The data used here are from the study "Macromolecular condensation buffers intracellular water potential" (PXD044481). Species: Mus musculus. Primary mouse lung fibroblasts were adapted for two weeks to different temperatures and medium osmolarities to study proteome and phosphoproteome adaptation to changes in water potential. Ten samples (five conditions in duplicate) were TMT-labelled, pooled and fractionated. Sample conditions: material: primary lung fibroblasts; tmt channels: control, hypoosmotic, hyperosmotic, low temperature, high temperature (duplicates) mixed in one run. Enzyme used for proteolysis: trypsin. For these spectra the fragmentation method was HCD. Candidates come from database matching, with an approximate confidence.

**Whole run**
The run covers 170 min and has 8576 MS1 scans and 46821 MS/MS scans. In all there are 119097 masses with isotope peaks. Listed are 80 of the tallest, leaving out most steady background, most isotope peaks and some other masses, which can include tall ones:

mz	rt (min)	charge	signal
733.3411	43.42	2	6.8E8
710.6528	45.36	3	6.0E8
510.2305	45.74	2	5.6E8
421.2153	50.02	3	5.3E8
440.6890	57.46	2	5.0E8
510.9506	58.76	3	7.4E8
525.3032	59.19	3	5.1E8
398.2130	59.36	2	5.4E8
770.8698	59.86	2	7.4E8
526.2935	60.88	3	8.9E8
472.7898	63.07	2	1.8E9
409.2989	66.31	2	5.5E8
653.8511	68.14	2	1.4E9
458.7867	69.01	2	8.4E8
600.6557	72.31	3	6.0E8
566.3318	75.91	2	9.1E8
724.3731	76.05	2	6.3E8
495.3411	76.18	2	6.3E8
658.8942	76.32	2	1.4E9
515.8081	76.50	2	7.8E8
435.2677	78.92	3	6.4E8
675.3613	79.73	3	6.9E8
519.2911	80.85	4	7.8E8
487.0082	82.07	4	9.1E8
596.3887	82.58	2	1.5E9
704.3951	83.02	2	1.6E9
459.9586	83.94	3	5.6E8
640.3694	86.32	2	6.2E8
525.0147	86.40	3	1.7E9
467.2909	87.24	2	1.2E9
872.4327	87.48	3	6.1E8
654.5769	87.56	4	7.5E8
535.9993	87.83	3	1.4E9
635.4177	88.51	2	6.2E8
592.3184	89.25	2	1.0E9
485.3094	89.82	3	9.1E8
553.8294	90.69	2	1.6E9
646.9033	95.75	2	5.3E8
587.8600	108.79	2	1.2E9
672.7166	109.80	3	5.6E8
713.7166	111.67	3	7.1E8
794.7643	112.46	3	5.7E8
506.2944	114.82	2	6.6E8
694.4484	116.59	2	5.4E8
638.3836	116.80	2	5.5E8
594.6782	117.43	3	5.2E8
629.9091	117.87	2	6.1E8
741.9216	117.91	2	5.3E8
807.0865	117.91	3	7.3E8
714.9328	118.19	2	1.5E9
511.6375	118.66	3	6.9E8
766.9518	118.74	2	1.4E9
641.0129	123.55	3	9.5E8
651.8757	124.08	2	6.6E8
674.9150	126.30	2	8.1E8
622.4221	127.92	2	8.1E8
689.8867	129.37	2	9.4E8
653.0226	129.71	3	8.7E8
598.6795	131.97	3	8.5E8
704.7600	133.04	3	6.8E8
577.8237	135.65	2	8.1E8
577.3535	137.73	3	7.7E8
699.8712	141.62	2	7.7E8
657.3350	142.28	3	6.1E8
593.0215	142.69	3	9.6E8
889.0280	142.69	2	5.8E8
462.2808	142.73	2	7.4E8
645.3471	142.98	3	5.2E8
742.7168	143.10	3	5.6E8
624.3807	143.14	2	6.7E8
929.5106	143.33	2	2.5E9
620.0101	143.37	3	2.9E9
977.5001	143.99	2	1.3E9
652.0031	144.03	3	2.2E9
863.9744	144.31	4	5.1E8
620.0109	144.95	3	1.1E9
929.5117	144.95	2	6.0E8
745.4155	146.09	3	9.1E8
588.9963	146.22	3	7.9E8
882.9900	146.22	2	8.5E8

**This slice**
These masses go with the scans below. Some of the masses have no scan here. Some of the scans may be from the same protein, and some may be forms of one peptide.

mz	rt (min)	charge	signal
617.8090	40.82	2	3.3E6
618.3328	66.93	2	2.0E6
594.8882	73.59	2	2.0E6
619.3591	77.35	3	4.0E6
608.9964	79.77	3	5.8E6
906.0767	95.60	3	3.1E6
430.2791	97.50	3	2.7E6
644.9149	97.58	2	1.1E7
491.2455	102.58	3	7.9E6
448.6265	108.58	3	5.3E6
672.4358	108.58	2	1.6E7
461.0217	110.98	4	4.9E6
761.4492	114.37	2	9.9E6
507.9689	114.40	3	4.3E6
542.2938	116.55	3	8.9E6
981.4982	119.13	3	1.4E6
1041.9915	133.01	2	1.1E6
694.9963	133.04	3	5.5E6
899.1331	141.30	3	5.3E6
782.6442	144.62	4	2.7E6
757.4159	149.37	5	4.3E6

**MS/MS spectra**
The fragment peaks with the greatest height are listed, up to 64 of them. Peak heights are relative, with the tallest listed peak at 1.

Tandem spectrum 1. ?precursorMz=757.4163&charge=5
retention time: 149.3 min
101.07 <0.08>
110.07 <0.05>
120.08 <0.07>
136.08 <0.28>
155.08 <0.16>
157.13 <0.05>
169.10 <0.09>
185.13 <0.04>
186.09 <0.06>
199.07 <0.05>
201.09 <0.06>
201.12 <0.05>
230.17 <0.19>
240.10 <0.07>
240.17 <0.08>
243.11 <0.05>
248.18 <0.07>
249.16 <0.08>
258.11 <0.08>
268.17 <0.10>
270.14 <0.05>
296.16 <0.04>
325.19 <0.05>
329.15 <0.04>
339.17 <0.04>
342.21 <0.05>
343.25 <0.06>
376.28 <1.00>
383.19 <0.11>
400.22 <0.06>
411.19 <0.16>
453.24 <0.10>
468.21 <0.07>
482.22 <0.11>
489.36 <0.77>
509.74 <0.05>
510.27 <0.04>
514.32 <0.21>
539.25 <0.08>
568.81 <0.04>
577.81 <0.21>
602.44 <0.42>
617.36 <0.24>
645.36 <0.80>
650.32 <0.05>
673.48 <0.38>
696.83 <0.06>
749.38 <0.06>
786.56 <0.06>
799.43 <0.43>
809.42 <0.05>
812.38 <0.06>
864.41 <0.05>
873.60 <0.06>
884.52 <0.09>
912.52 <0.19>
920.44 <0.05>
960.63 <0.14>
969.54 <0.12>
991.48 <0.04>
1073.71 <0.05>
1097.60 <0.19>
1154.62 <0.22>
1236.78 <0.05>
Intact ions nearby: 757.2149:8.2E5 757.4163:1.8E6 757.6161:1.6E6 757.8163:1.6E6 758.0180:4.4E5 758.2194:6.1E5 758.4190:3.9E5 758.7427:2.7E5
Peak annotations: y1 (376.28) | y2 (489.36) | y3 (602.44) | y4 (673.48) | y5 (786.56) | y6 (873.60) | y7 (960.63) | y8 (1073.71) | y9 (1236.78) | b1 (343.25) | b4 (514.32) | b5 (645.36) | b7 (799.43) | b8 (912.52) | b9 (969.54) | b10 (1097.60) | b11 (1154.62) | a5 (617.36) | a8 (884.52) | internal PG (155.08) | internal LA-CO (157.13) | internal AP (169.10) | internal LA (185.13) | internal GQ (186.09) | internal AE (201.09) | internal IS (201.12) | internal EQ-H2O (240.10) | internal GQG (243.11) | internal EQ (258.11) | internal PGL (268.17) | internal PPT (296.16) | internal PGLG (325.19) | internal AEQ (329.15) | internal PAVD (383.19) | internal PPTD (411.19) | internal PGLGQ (453.24) | internal PPTDA (482.22) | Q immonium (101.07) | Y immonium (136.08) | tag ion (230.17)
Leading candidate: (+229.16)-LGGGMPGLGQGPPTDAPAVDTAEQVYISSLALLK(+229.16) picked at isotope +1
Reliability: 98%
Also possible: n/a

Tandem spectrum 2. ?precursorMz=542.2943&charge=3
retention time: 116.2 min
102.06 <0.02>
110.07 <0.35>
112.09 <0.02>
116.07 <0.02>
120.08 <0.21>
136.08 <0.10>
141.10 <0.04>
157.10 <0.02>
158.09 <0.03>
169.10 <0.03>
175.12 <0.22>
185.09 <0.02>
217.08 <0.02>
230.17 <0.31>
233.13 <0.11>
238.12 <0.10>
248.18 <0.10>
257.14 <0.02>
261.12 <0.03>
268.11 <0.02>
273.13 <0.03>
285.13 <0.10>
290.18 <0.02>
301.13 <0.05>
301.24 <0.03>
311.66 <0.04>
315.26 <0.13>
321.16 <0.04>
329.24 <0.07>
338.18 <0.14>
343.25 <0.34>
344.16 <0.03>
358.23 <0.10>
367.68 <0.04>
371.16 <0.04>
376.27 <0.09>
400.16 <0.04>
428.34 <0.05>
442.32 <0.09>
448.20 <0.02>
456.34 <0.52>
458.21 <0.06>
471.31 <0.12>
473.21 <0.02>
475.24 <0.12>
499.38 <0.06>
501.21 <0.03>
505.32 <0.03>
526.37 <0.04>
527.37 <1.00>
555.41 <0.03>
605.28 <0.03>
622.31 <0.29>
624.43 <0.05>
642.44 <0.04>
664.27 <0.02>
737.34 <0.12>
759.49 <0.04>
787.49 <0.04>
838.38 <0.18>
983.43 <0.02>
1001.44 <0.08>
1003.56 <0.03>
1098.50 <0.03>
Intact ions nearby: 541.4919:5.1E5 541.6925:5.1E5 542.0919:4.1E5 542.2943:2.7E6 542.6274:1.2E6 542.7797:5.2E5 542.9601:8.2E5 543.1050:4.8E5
Peak annotations: y1 (175.12) | y2 (338.18) | y3 (475.24) | y3^2 (238.12) | y4 (622.31) | y4^2 (311.66) | y5 (737.34) | y6 (838.38) | y7 (1001.44) | y8 (1098.50) | b1 (343.25) | b2 (456.34) | b3 (527.37) | b4 (624.43) | b5 (787.49) | b7 (1003.56) | y1-NH3 (158.09) | y2-NH3 (321.16) | y3-NH3 (458.21) | y4-NH3 (605.28) | y7-H2O (983.43) | a1 (315.26) | a2 (428.34) | a3 (499.38) | a5 (759.49) | internal AP-CO (141.10) | internal AP (169.10) | internal TD (217.08) | internal PY-CO (233.13) | internal FH-CO (257.14) | internal PY (261.12) | internal HY-CO (273.13) | internal FH (285.13) | internal HY (301.13) | internal DFH (400.16) | internal FHY (448.20) | internal TDFH (501.21) | H immonium (110.07) | R-NH3 immonium (112.09) | F immonium (120.08) | Y immonium (136.08) | tag ion (230.17)
Leading candidate: (+229.16)-ILAPYTDFHYR
Reliability: 99%
Also possible: n/a

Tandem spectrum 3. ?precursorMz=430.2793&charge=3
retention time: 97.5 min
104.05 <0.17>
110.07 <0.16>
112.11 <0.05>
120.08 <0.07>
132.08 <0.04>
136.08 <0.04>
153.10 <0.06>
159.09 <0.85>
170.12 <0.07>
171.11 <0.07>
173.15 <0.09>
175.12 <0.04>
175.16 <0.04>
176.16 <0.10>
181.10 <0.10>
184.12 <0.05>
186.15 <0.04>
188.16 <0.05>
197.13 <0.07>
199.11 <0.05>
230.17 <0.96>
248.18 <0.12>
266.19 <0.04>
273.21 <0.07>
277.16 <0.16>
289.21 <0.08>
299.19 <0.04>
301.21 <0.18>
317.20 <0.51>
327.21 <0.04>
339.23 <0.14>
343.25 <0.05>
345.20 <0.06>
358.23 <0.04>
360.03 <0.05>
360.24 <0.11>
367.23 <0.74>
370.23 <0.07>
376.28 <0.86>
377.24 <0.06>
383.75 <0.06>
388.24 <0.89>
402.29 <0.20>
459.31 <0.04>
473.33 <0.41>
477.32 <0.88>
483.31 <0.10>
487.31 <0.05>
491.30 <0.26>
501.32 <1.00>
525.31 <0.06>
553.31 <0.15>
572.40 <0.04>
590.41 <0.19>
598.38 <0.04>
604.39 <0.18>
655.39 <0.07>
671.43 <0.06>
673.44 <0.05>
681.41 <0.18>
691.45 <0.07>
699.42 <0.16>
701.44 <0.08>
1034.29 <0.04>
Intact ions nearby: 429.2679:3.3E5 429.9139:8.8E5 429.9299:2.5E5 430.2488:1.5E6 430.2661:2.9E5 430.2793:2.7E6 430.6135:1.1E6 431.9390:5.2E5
Peak annotations: y1 (376.28) | y2 (477.32) | y3 (590.41) | y4 (691.45) | b1 (301.21) | b2 (388.24) | b3 (501.32) | b4 (598.38) | b5 (699.42) | y2-H2O (459.31) | y3-H2O (572.40) | y4-H2O (673.44) | b2-H2O (370.23) | b3-H2O (483.31) | b5-H2O (681.41) | a1 (273.21) | a2 (360.24) | a3 (473.33) | a5 (671.43) | internal PT-CO (171.11) | internal PT-H2O (181.10) | internal PT (199.11) | tag ion (230.17)
Leading candidate: (+229.16)-ASLPTLTK(+229.16)
Reliability: 99%
Also possible: n/a

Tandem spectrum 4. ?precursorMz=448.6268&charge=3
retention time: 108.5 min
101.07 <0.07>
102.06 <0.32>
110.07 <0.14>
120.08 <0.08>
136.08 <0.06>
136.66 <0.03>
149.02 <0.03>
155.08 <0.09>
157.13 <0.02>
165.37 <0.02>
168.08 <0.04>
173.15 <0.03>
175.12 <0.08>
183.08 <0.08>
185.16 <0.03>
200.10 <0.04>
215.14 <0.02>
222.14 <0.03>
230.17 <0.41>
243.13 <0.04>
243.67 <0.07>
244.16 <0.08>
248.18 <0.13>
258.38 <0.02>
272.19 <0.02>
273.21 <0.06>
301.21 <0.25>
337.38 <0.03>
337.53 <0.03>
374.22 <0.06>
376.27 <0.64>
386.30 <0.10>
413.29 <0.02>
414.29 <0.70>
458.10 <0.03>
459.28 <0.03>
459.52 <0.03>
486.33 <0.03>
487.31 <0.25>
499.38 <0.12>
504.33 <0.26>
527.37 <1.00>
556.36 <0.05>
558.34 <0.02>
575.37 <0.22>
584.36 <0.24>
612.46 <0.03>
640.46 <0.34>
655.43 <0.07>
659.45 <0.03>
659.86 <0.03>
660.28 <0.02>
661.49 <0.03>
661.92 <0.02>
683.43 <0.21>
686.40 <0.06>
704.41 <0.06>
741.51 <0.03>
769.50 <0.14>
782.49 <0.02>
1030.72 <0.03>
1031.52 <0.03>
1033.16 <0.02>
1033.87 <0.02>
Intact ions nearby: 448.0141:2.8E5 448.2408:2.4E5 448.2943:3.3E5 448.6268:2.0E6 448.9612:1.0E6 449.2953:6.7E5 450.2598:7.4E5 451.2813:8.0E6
Peak annotations: y1 (376.27) | y2 (504.33) | y3 (575.37) | y4 (704.41) | b1 (301.21) | b2 (414.29) | b3 (527.37) | b4 (640.46) | b5 (769.50) | y2-H2O (486.33) | y2-NH3 (487.31) | y2-NH3^2 (244.16) | y3-NH3 (558.34) | y4-H2O (686.40) | a1 (273.21) | a2 (386.30) | a3 (499.38) | a4 (612.46) | a5 (741.51) | internal AQ (200.10) | internal LE-CO (215.14) | internal LE (243.13) | Q immonium (101.07) | E immonium (102.06) | tag ion (230.17)
Leading candidate: (+229.16)-ALLLEAQK(+229.16)
Reliability: 99%
Also possible: n/a

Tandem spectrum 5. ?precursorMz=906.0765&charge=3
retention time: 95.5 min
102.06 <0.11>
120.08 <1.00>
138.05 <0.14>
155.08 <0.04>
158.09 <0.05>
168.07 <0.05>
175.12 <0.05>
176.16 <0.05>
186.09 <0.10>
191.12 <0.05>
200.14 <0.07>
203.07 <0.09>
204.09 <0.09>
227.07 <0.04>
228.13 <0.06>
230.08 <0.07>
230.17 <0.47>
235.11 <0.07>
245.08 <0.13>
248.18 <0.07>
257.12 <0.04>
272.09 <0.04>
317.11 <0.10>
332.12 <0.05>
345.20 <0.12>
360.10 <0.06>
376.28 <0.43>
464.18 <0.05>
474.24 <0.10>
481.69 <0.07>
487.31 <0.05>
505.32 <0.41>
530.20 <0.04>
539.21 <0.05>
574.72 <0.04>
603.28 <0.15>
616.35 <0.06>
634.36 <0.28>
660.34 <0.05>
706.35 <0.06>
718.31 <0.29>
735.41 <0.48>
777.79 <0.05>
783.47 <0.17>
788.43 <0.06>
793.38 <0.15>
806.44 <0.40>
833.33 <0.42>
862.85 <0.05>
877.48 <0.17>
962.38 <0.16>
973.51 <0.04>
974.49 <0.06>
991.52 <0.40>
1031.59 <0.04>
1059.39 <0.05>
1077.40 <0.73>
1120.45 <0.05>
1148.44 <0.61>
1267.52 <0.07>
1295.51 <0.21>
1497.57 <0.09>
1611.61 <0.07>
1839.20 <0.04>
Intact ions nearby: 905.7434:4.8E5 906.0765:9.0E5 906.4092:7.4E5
Peak annotations: y1 (376.28) | y2 (505.32) | y3 (634.36) | y4 (735.41) | y5 (806.44) | y6 (877.48) | y7 (991.52) | b1 (345.20) | b2 (474.24) | b3 (603.28) | b4 (718.31) | b5 (833.33) | b6 (962.38) | b7 (1077.40) | b8 (1148.44) | b9 (1295.51) | b11 (1497.57) | b12 (1611.61) | y2-H2O (487.31) | y3-H2O (616.35) | y5-H2O (788.43) | y7-H2O (973.51) | b7-H2O (1059.39) | a8 (1120.45) | a9 (1267.52) | internal NA-CO (158.09) | internal NA (186.09) | internal NI-CO (200.14) | internal SD (203.07) | internal ED-H2O (227.07) | internal NI (228.13) | internal DN (230.08) | internal FS (235.11) | internal ED (245.08) | internal NAA (257.12) | internal SDN (317.11) | internal EDD (360.10) | internal FSDN (464.18) | E immonium (102.06) | F immonium (120.08) | tag ion (230.17)
Leading candidate: (+229.16)-DEEDDEDAFSDNINAATEEK(+229.16) picked at isotope +1
Reliability: 99%
Also possible: n/a

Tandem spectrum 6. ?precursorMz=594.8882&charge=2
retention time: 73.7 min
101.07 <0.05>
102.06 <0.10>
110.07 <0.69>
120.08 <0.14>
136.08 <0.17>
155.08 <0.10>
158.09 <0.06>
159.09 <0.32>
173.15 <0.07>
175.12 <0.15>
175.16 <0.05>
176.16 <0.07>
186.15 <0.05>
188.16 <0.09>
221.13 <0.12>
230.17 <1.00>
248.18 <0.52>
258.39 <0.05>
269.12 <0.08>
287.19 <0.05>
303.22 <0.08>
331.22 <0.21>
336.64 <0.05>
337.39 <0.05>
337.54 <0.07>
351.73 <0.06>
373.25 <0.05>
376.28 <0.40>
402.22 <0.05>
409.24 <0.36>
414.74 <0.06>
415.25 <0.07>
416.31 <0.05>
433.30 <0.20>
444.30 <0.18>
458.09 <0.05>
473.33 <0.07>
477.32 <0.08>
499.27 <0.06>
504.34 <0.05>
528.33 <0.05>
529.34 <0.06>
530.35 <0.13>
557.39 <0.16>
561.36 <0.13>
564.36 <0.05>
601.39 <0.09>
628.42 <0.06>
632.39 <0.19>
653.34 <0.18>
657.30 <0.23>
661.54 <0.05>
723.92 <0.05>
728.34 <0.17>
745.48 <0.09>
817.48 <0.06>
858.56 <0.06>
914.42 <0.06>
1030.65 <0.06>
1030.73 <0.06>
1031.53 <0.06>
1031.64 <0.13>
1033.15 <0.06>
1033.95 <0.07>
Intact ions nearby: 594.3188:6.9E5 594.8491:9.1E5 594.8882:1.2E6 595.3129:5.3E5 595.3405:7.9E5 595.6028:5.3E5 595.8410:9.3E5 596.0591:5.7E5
Peak annotations: y1 (376.28) | y2 (504.34) | y3 (561.36) | y4 (632.39) | y5 (745.48) | y6 (858.56) | b1 (331.22) | b2 (444.30) | b3 (557.39) | b4 (628.42) | a1 (303.22) | a2 (416.31) | Q immonium (101.07) | tag ion (230.17)
Leading candidate: (+229.16)-TLIAGQK(+229.16)
Reliability: 99%
Also possible: n/a

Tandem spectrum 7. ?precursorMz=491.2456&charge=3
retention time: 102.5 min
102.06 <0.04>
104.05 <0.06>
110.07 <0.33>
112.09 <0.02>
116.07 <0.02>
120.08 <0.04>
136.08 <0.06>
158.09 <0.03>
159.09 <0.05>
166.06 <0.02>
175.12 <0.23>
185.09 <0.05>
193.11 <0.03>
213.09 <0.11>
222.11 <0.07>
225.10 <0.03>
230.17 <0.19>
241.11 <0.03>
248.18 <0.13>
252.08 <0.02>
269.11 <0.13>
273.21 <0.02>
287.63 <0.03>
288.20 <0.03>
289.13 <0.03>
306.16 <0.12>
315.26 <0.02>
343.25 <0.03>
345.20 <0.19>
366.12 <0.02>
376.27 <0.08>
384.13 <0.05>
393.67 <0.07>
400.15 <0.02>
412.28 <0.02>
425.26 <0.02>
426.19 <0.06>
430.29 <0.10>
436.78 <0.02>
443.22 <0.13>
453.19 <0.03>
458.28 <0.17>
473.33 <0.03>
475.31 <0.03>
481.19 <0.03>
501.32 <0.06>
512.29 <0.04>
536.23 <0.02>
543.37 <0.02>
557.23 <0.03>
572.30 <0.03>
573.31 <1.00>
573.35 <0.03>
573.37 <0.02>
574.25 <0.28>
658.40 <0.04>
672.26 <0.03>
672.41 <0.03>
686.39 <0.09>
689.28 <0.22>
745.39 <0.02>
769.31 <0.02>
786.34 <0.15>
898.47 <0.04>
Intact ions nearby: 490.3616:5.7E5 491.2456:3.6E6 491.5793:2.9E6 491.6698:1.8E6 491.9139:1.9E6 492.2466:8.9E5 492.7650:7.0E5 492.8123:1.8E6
Peak annotations: y1 (175.12) | y2 (306.16) | y3 (443.22) | y3^2 (222.11) | y4 (574.25) | y4^2 (287.63) | y5 (689.28) | y6 (786.34) | y6^2 (393.67) | b1 (345.20) | b2 (458.28) | b3 (573.31) | b4 (686.39) | b6 (898.47) | y1-NH3 (158.09) | y2-NH3 (289.13) | y3-NH3 (426.19) | y4-NH3 (557.23) | y5-NH3 (672.26) | y6-NH3 (769.31) | a2 (430.29) | a4 (658.40) | internal PD-CO (185.09) | internal PD (213.09) | internal MH-CO (241.11) | internal MH (269.11) | internal DMH (384.13) | internal MHM (400.15) | internal PDMH (481.19) | M immonium (104.05) | H immonium (110.07) | R-NH3 immonium (112.09) | tag ion (230.17)
Leading candidate: (+229.16)-DLDLPDMHMR
Reliability: 99%
Also possible: n/a

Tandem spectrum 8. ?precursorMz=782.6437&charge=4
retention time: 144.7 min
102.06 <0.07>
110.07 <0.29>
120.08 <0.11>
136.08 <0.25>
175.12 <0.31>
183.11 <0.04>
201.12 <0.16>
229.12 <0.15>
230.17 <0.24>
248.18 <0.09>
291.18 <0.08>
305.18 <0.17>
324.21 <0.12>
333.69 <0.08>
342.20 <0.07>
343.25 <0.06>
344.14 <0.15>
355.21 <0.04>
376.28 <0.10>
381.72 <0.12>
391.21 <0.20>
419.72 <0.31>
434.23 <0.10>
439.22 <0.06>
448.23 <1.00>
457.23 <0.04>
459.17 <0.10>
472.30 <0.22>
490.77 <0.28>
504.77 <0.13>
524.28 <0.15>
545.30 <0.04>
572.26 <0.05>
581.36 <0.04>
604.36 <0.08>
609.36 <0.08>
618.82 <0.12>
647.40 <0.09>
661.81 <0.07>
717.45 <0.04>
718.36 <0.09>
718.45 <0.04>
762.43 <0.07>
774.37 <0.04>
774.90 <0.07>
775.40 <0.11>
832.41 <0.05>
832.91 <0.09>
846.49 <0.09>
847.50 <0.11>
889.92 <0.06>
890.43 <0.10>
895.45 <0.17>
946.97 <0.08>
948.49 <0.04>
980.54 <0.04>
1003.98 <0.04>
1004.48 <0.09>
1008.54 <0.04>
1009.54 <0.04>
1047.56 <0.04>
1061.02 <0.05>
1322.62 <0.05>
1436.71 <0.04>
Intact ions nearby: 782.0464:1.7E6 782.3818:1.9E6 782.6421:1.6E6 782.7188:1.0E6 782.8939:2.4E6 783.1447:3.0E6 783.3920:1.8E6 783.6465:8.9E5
Peak annotations: y1 (175.12) | y3 (647.40) | y3^2 (324.21) | y4 (762.43) | y4^2 (381.72) | y6 (948.49) | y7 (1047.56) | y7^2 (524.28) | y9 (1322.62) | y9^2 (661.81) | y10^2 (718.36) | y11^2 (774.90) | y12^2 (832.41) | y13^2 (889.92) | y15^2 (1003.98) | b1 (343.25) | b2 (472.30) | b3 (609.36) | b3^2 (305.18) | b4^2 (333.69) | b5^2 (391.21) | b6^2 (419.72) | b7 (895.45) | b7^2 (448.23) | b8 (1008.54) | b8^2 (504.77) | b10^2 (618.82) | b7-H2O^2 (439.22) | a3 (581.36) | a8 (980.54) | internal LD-CO (201.12) | internal LD (229.12) | internal ILD (342.20) | internal DLD (344.14) | internal LDLD (457.23) | internal DLDD (459.17) | E immonium (102.06) | H immonium (110.07) | tag ion (230.17) | y11^2 iso1 (775.40) | y12^2 iso1 (832.91) | y13^2 iso1 (890.43) | y15^2 iso1 (1004.48) | b8 iso1 (1009.54)
Leading candidate: (+229.16)-LEHGDGGILDLDDILC(+57.02)DVADDK(+229.16)DR
Reliability: 99%
Also possible: n/a

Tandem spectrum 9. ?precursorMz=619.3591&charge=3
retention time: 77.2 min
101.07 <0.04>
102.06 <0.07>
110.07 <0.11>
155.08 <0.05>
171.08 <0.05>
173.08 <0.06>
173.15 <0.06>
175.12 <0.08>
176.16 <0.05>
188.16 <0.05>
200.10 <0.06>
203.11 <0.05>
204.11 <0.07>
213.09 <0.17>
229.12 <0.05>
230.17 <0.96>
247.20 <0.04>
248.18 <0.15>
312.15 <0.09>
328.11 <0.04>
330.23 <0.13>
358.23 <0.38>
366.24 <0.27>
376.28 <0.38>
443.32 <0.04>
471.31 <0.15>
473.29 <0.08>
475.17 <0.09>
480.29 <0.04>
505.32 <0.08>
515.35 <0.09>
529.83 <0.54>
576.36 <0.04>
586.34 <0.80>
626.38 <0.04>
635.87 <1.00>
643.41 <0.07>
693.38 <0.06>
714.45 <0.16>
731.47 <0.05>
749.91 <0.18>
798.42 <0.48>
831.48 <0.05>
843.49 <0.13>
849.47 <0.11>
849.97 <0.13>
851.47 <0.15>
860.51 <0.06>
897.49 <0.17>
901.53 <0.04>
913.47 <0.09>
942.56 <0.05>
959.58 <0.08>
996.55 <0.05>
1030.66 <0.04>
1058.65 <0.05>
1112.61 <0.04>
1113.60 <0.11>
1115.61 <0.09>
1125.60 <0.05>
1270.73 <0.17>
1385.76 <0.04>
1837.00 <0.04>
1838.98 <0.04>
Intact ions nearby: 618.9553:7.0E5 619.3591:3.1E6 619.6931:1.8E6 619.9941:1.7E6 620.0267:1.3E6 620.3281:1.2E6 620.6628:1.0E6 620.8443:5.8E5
Peak annotations: y1 (376.28) | y4 (731.47) | y4^2 (366.24) | y5 (860.51) | y6 (959.58) | y6^2 (480.29) | y7 (1058.65) | y7^2 (529.83) | y9 (1270.73) | y9^2 (635.87) | y10 (1385.76) | y10^2 (693.38) | b1 (358.23) | b2 (471.31) | b3 (586.34) | b5 (798.42) | b6 (897.49) | b7 (996.55) | b8 (1125.60) | y2-NH3 (515.35) | y3-NH3 (643.41) | y4-NH3 (714.45) | y5-NH3 (843.49) | y6-NH3 (942.56) | a1 (330.23) | a2 (443.32) | internal AQ (200.10) | internal DP (213.09) | internal ID (229.12) | internal PDV (312.15) | internal DPD (328.11) | Q immonium (101.07) | E immonium (102.06) | tag ion (230.17)
Leading candidate: (+229.16)-QIDPDVVEAQRK(+229.16)
Reliability: 99%
Also possible: n/a

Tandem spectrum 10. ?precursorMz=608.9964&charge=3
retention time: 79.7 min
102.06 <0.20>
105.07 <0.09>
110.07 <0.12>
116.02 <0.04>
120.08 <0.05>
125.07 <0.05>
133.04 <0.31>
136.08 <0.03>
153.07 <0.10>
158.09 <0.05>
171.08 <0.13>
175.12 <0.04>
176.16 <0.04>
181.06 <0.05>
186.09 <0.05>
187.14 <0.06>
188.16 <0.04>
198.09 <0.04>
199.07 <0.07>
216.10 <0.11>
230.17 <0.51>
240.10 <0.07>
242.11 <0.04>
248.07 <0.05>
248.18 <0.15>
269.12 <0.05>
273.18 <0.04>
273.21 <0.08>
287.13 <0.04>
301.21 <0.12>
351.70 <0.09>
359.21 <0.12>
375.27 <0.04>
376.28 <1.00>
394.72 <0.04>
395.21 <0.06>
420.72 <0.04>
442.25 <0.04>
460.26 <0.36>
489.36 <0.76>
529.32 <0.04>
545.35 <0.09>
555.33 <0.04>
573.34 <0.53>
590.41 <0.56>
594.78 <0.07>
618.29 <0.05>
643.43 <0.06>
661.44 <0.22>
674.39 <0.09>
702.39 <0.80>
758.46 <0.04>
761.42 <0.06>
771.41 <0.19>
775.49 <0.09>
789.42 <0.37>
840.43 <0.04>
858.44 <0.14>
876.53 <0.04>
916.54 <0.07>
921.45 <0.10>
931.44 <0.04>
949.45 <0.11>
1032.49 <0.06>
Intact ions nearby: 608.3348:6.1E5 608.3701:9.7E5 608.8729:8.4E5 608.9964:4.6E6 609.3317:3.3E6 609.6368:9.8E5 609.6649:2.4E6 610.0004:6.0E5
Peak annotations: y1 (376.28) | y2 (489.36) | y3 (590.41) | y4 (661.44) | y5 (775.49) | y6 (876.53) | b1 (359.21) | b2 (460.26) | b3 (573.34) | b4 (702.39) | b5 (789.42) | b6 (949.45) | y4-H2O (643.43) | y5-NH3 (758.46) | b2-H2O (442.25) | b3-H2O (555.33) | b5-H2O (771.41) | b6-H2O (931.44) | b7-H2O (1032.49) | a3 (545.35) | a4 (674.39) | a5 (761.42) | a6 (921.45) | internal NA-CO (158.09) | internal NA (186.09) | internal TN-H2O (198.09) | internal TN (216.10) | internal SC(+57.02) (248.07) | internal TNA-H2O (269.12) | internal TNA (287.13) | E immonium (102.06) | C(cam) immonium (133.04) | tag ion (230.17)
Leading candidate: (+229.16)-ETLESC(+57.02)TNATLK(+229.16)
Reliability: 99%
Also possible: n/a

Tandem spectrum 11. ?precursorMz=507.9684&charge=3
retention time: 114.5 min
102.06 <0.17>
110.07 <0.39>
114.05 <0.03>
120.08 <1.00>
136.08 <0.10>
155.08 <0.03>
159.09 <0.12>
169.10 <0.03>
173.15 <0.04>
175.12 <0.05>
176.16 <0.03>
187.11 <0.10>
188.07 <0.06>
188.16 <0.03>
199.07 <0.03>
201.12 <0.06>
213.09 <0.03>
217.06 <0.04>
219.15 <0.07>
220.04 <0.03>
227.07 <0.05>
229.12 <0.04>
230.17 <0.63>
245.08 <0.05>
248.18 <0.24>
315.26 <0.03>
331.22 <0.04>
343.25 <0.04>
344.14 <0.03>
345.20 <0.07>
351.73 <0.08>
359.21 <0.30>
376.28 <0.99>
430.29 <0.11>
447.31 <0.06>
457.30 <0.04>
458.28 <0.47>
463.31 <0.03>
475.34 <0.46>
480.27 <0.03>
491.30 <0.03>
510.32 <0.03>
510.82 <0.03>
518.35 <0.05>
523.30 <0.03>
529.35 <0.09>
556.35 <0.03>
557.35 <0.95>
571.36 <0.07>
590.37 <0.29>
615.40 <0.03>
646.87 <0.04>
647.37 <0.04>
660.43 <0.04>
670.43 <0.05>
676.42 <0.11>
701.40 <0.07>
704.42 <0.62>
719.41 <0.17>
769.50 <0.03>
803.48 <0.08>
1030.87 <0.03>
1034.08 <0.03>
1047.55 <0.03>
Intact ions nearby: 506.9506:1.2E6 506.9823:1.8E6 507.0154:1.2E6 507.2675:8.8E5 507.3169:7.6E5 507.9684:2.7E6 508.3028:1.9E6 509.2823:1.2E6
Peak annotations: y1 (376.28) | y2 (475.34) | y3 (590.37) | y4 (719.41) | b1 (359.21) | b2 (458.28) | b3 (557.35) | b4 (704.42) | b5 (803.48) | b7 (1047.55) | y4-H2O (701.40) | a1 (331.22) | a2 (430.29) | a3 (529.35) | a4 (676.42) | internal VE-CO (201.12) | internal ED-H2O (227.07) | internal VE (229.12) | internal ED (245.08) | internal VED (344.14) | E immonium (102.06) | F immonium (120.08) | tag ion (230.17)
Leading candidate: (+229.16)-EVVFVEDVK(+229.16)
Reliability: 99%
Also possible: n/a

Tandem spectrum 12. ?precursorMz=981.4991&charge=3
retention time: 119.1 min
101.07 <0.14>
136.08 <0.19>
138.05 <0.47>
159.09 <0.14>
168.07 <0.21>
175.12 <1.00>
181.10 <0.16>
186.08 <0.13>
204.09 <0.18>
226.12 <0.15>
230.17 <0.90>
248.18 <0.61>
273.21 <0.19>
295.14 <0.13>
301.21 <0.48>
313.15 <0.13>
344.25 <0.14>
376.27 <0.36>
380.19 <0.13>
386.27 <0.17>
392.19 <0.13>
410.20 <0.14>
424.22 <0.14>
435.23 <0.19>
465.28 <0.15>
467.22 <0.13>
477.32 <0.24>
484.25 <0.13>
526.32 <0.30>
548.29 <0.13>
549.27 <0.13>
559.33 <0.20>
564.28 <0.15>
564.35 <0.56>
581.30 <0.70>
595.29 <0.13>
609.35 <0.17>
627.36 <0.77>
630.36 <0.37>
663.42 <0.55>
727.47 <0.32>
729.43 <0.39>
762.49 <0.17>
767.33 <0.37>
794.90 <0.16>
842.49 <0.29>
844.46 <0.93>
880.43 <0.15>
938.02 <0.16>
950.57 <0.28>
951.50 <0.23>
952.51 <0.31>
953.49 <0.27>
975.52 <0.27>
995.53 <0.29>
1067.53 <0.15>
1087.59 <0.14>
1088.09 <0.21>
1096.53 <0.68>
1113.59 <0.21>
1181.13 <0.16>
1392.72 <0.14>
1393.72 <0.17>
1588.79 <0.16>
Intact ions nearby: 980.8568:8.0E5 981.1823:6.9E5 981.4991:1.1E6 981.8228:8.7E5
Peak annotations: y1 (376.27) | y2 (477.32) | y3 (564.35) | y4 (663.42) | y5 (762.49) | y7 (950.57) | b3 (559.33) | b4 (630.36) | b5 (729.43) | b6 (844.46) | b9 (1113.59) | tag ion (230.17)
Leading candidate: (+229.16)-ETVAVDPTAMDTDC(+57.02)GSLSTVVSTK(+229.16)
Reliability: 90%
Also possible: n/a

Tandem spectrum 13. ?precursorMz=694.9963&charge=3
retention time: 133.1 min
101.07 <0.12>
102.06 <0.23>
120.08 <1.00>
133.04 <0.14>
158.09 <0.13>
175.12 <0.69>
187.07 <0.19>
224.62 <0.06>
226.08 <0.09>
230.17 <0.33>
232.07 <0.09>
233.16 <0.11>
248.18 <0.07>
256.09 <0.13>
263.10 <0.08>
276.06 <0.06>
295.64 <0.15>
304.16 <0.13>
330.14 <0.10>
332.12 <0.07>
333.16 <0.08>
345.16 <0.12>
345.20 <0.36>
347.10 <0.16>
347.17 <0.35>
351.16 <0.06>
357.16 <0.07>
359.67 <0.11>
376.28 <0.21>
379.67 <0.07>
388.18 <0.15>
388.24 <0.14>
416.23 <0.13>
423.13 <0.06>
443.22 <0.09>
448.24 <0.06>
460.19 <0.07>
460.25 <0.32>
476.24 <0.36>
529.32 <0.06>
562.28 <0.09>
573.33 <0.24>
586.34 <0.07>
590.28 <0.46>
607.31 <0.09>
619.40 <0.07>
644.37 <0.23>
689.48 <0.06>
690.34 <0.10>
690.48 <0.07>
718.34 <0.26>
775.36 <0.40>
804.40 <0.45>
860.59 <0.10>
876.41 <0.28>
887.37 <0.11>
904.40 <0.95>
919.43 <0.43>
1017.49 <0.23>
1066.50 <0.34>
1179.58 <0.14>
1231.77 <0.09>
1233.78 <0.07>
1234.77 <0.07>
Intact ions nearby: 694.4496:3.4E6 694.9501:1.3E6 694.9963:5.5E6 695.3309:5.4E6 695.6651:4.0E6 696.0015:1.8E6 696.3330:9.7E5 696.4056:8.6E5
Peak annotations: y1 (175.12) | y3 (347.17) | y4 (460.25) | y5 (573.33) | y6 (644.37) | y7 (804.40) | y8 (919.43) | y9 (1066.50) | y10 (1179.58) | b1 (345.20) | b2 (476.24) | b3 (590.28) | b4 (718.34) | b5 (775.36) | b6 (904.40) | b7 (1017.49) | y1-NH3 (158.09) | y3-NH3 (330.14) | y4-NH3 (443.22) | b6-NH3 (887.37) | a2 (448.24) | a3 (562.28) | a4 (690.34) | a6 (876.41) | internal GE (187.07) | internal C(+57.02)A (232.07) | internal FD (263.10) | internal DC(+57.02) (276.06) | internal C(+57.02)AL (345.16) | internal DC(+57.02)A (347.10) | internal FDC(+57.02) (423.13) | internal DC(+57.02)AL (460.19) | Q immonium (101.07) | E immonium (102.06) | F immonium (120.08) | C(cam) immonium (133.04) | tag ion (230.17)
Leading candidate: (+229.16)-DMNQGELFDC(+57.02)ALLGDR
Reliability: 99%
Also possible: n/a

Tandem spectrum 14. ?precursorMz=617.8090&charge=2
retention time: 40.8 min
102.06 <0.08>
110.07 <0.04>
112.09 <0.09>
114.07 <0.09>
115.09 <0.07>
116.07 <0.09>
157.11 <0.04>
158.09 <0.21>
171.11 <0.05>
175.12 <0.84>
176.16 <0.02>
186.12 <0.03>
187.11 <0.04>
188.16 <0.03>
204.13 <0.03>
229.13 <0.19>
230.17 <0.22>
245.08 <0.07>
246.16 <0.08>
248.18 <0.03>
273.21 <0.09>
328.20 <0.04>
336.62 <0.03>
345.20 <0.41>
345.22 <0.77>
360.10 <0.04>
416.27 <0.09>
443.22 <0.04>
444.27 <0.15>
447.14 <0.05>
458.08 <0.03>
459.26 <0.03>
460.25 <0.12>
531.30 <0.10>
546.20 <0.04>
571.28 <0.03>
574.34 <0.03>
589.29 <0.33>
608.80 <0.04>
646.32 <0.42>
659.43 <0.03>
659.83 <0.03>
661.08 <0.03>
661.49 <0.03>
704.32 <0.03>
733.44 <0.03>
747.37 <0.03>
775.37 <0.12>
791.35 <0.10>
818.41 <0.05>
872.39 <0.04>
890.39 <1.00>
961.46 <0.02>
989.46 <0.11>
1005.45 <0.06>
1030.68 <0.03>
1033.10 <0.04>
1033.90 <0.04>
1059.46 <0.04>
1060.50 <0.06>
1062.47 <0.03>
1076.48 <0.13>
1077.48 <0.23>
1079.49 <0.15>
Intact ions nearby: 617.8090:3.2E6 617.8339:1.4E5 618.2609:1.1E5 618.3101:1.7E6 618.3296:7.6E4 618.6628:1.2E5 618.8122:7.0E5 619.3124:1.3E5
Peak annotations: y1 (175.12) | y2 (246.16) | y3 (345.22) | y4 (460.25) | y5 (589.29) | y6 (704.32) | y7 (791.35) | b1 (345.20) | b2 (444.27) | b3 (531.30) | b4 (646.32) | b5 (775.37) | b6 (890.39) | b7 (989.46) | b8 (1060.50) | y1-H2O (157.11) | y1-NH3 (158.09) | y2-NH3 (229.13) | y3-NH3 (328.20) | y4-NH3 (443.22) | y5-H2O (571.28) | b6-H2O (872.39) | a2 (416.27) | a5 (747.37) | a7 (961.46) | precursor-H2O^2 (608.80) | internal VA (171.11) | internal VS (187.11) | internal DE (245.08) | internal DED (360.10) | internal SDED (447.14) | E immonium (102.06) | R-NH3 immonium (112.09) | tag ion (230.17)
Leading candidate: (+229.16)-DVSDEDVAR
Reliability: 99%
Also possible: n/a

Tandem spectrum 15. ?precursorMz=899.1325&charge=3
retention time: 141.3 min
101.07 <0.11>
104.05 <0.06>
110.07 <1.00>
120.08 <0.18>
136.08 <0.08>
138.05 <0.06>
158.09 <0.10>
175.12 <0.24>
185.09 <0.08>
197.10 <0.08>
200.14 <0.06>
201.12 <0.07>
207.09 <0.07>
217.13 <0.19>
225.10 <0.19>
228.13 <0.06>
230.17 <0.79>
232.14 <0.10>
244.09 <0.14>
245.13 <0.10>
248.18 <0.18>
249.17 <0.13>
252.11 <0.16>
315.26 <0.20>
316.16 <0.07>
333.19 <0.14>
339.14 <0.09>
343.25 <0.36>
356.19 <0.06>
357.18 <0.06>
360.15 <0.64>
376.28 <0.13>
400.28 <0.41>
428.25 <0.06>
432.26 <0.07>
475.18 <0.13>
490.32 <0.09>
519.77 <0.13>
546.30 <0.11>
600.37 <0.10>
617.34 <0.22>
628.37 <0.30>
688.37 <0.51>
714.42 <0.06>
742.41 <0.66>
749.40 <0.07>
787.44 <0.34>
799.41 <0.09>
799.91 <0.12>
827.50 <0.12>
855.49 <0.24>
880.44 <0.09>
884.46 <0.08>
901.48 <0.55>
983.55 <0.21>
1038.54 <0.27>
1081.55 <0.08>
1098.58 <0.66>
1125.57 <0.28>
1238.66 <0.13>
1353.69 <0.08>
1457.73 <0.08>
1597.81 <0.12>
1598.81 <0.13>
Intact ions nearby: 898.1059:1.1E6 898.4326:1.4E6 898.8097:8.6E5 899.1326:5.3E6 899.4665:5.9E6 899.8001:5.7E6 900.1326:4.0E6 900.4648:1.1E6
Peak annotations: y1 (175.12) | y2 (232.14) | y3 (333.19) | y4 (432.26) | y5 (546.30) | y6 (617.34) | y7 (688.37) | y8 (787.44) | y9 (901.48) | y10 (1038.54) | y10^2 (519.77) | y11 (1125.57) | y12 (1238.66) | y13 (1353.69) | y15 (1597.81) | y15^2 (799.41) | b1 (343.25) | b2 (400.28) | b4 (628.37) | b5 (742.41) | b6 (855.49) | b7 (983.55) | b8 (1098.58) | b11 (1457.73) | y1-NH3 (158.09) | y3-NH3 (316.16) | y9-NH3 (884.46) | b8-NH3 (1081.55) | a1 (315.26) | a4 (600.37) | a5 (714.42) | a6 (827.50) | internal SH-CO (197.10) | internal NL-CO (200.14) | internal LS (201.12) | internal SH-H2O (207.09) | internal PF-CO (217.13) | internal SH (225.10) | internal NL (228.13) | internal QD (244.09) | internal PF (245.13) | internal HN (252.11) | internal SHN (339.14) | internal NLQ (356.19) | internal LQD (357.18) | internal DPF (360.15) | internal DPFD (475.18) | Q immonium (101.07) | M immonium (104.05) | H immonium (110.07) | F immonium (120.08) | tag ion (230.17) | y15^2 iso1 (799.91) | y15 iso1 (1598.81)
Leading candidate: (+229.16)-LGPMNLQDPFDLSHNVAANVTGR
Reliability: 99%
Also possible: n/a

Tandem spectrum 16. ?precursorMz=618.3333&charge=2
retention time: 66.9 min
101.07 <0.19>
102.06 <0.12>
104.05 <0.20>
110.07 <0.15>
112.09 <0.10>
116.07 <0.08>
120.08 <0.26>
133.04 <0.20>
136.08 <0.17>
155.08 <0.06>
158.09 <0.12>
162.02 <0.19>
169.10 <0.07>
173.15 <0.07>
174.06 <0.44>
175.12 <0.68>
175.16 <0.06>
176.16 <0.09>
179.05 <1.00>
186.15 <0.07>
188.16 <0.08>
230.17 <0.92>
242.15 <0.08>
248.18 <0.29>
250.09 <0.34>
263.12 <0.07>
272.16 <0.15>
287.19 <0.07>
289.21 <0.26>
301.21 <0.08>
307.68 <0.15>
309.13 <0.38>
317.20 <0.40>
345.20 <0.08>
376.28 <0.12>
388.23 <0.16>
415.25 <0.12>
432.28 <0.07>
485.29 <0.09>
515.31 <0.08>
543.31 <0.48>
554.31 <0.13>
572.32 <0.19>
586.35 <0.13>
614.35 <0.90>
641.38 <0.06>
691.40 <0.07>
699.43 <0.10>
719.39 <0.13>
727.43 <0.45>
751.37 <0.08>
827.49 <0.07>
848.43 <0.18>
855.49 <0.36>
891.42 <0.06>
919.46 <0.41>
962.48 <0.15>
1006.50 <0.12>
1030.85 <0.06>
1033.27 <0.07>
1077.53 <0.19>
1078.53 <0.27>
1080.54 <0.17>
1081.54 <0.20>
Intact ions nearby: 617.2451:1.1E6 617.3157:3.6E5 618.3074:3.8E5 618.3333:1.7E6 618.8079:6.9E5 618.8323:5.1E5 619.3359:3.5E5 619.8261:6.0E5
Peak annotations: y1 (175.12) | y3 (388.23) | y6 (751.37) | y8 (919.46) | b1 (317.20) | b3 (485.29) | b4 (572.32) | b5 (719.39) | b6 (848.43) | b7 (962.48) | y1-NH3 (158.09) | b4-H2O (554.31) | a1 (289.21) | a5 (691.40) | E immonium (102.06) | R-NH3 immonium (112.09) | F immonium (120.08) | tag ion (230.17)
Leading candidate: (+229.16)-SPASFENVR
Reliability: 99%
Also possible: n/a

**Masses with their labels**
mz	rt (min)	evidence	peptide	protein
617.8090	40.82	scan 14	(+229.16)-DVSDEDVAR	Vps16
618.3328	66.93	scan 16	(+229.16)-SPASFENVR	Rac1 (or a close relative)
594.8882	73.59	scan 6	(+229.16)-TLIAGQK(+229.16)	Ubr5
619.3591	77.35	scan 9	(+229.16)-QIDPDVVEAQRK(+229.16)	Vcpip1
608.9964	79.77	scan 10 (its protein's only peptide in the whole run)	(+229.16)-ETLESC(+57.02)TNATLK(+229.16)	Slc7a2 (rests on one peptide)
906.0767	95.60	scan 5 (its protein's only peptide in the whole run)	(+229.16)-DEEDDEDAFSDNINAATEEK(+229.16) picked at isotope +1	Slc7a2 (rests on one peptide)
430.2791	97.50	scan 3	(+229.16)-ASLPTLTK(+229.16)	Phc2
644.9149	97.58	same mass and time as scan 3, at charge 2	(+229.16)-ASLPTLTK(+229.16)	Phc2
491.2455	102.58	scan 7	(+229.16)-DLDLPDMHMR	Phc2
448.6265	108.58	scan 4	(+229.16)-ALLLEAQK(+229.16)	Vps16 (or a close relative)
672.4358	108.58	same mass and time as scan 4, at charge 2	(+229.16)-ALLLEAQK(+229.16)	Vps16 (or a close relative)
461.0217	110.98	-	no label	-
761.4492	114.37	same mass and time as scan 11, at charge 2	(+229.16)-EVVFVEDVK(+229.16)	Ubr5
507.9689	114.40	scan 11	(+229.16)-EVVFVEDVK(+229.16)	Ubr5
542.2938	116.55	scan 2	(+229.16)-ILAPYTDFHYR	Rictor
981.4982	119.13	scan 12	(+229.16)-ETVAVDPTAMDTDC(+57.02)GSLSTVVSTK(+229.16)	Rictor
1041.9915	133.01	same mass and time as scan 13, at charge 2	(+229.16)-DMNQGELFDC(+57.02)ALLGDR	Vcpip1
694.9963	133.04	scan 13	(+229.16)-DMNQGELFDC(+57.02)ALLGDR	Vcpip1
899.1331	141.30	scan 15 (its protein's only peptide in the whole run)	(+229.16)-LGPMNLQDPFDLSHNVAANVTGR	Tut1 (rests on one peptide)
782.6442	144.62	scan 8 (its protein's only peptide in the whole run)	(+229.16)-LEHGDGGILDLDDILC(+57.02)DVADDK(+229.16)DR	Pard3 (rests on one peptide)
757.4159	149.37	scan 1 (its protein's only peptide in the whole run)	(+229.16)-LGGGMPGLGQGPPTDAPAVDTAEQVYISSLALLK(+229.16) picked at isotope +1	Psmd14 (rests on one peptide)

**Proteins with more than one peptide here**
- Scans 2 and 12: 2 peptides of Rapamycin-insensitive companion of mTOR (Rictor, Q6QI06). These scans cover residues 253-263 and 1238-1261 of its 1708 residues.
- Scans 3 and 7: 2 peptides of Polyhomeotic-like protein 2 (Phc2, Q9QWH1). These scans cover residues 695-702 and 760-769 of its 850 residues.
- Scans 4 and 14: 2 peptides of Vacuolar protein sorting-associated protein 16 homolog (Vps16, G3X8X7). These scans cover residues 347-354 and 497-505 of its 839 residues. 1 of the peptides could also come from a close relative.
- Scans 5 and 10: 2 peptides of Cationic amino acid transporter 2 (Slc7a2, P18581). These scans cover residues 449-460 and 612-631 of its 657 residues.
- Scans 6 and 11: 2 peptides of E3 ubiquitin-protein ligase UBR5 (Ubr5, Q80TP3). These scans cover residues 649-657 and 1236-1242 of its 2792 residues.
- Scans 9 and 13: 2 peptides of Deubiquitinating protein VCPIP1 (Vcpip1, Q8CDG3). These scans cover residues 150-165 and 1095-1106 of its 1220 residues.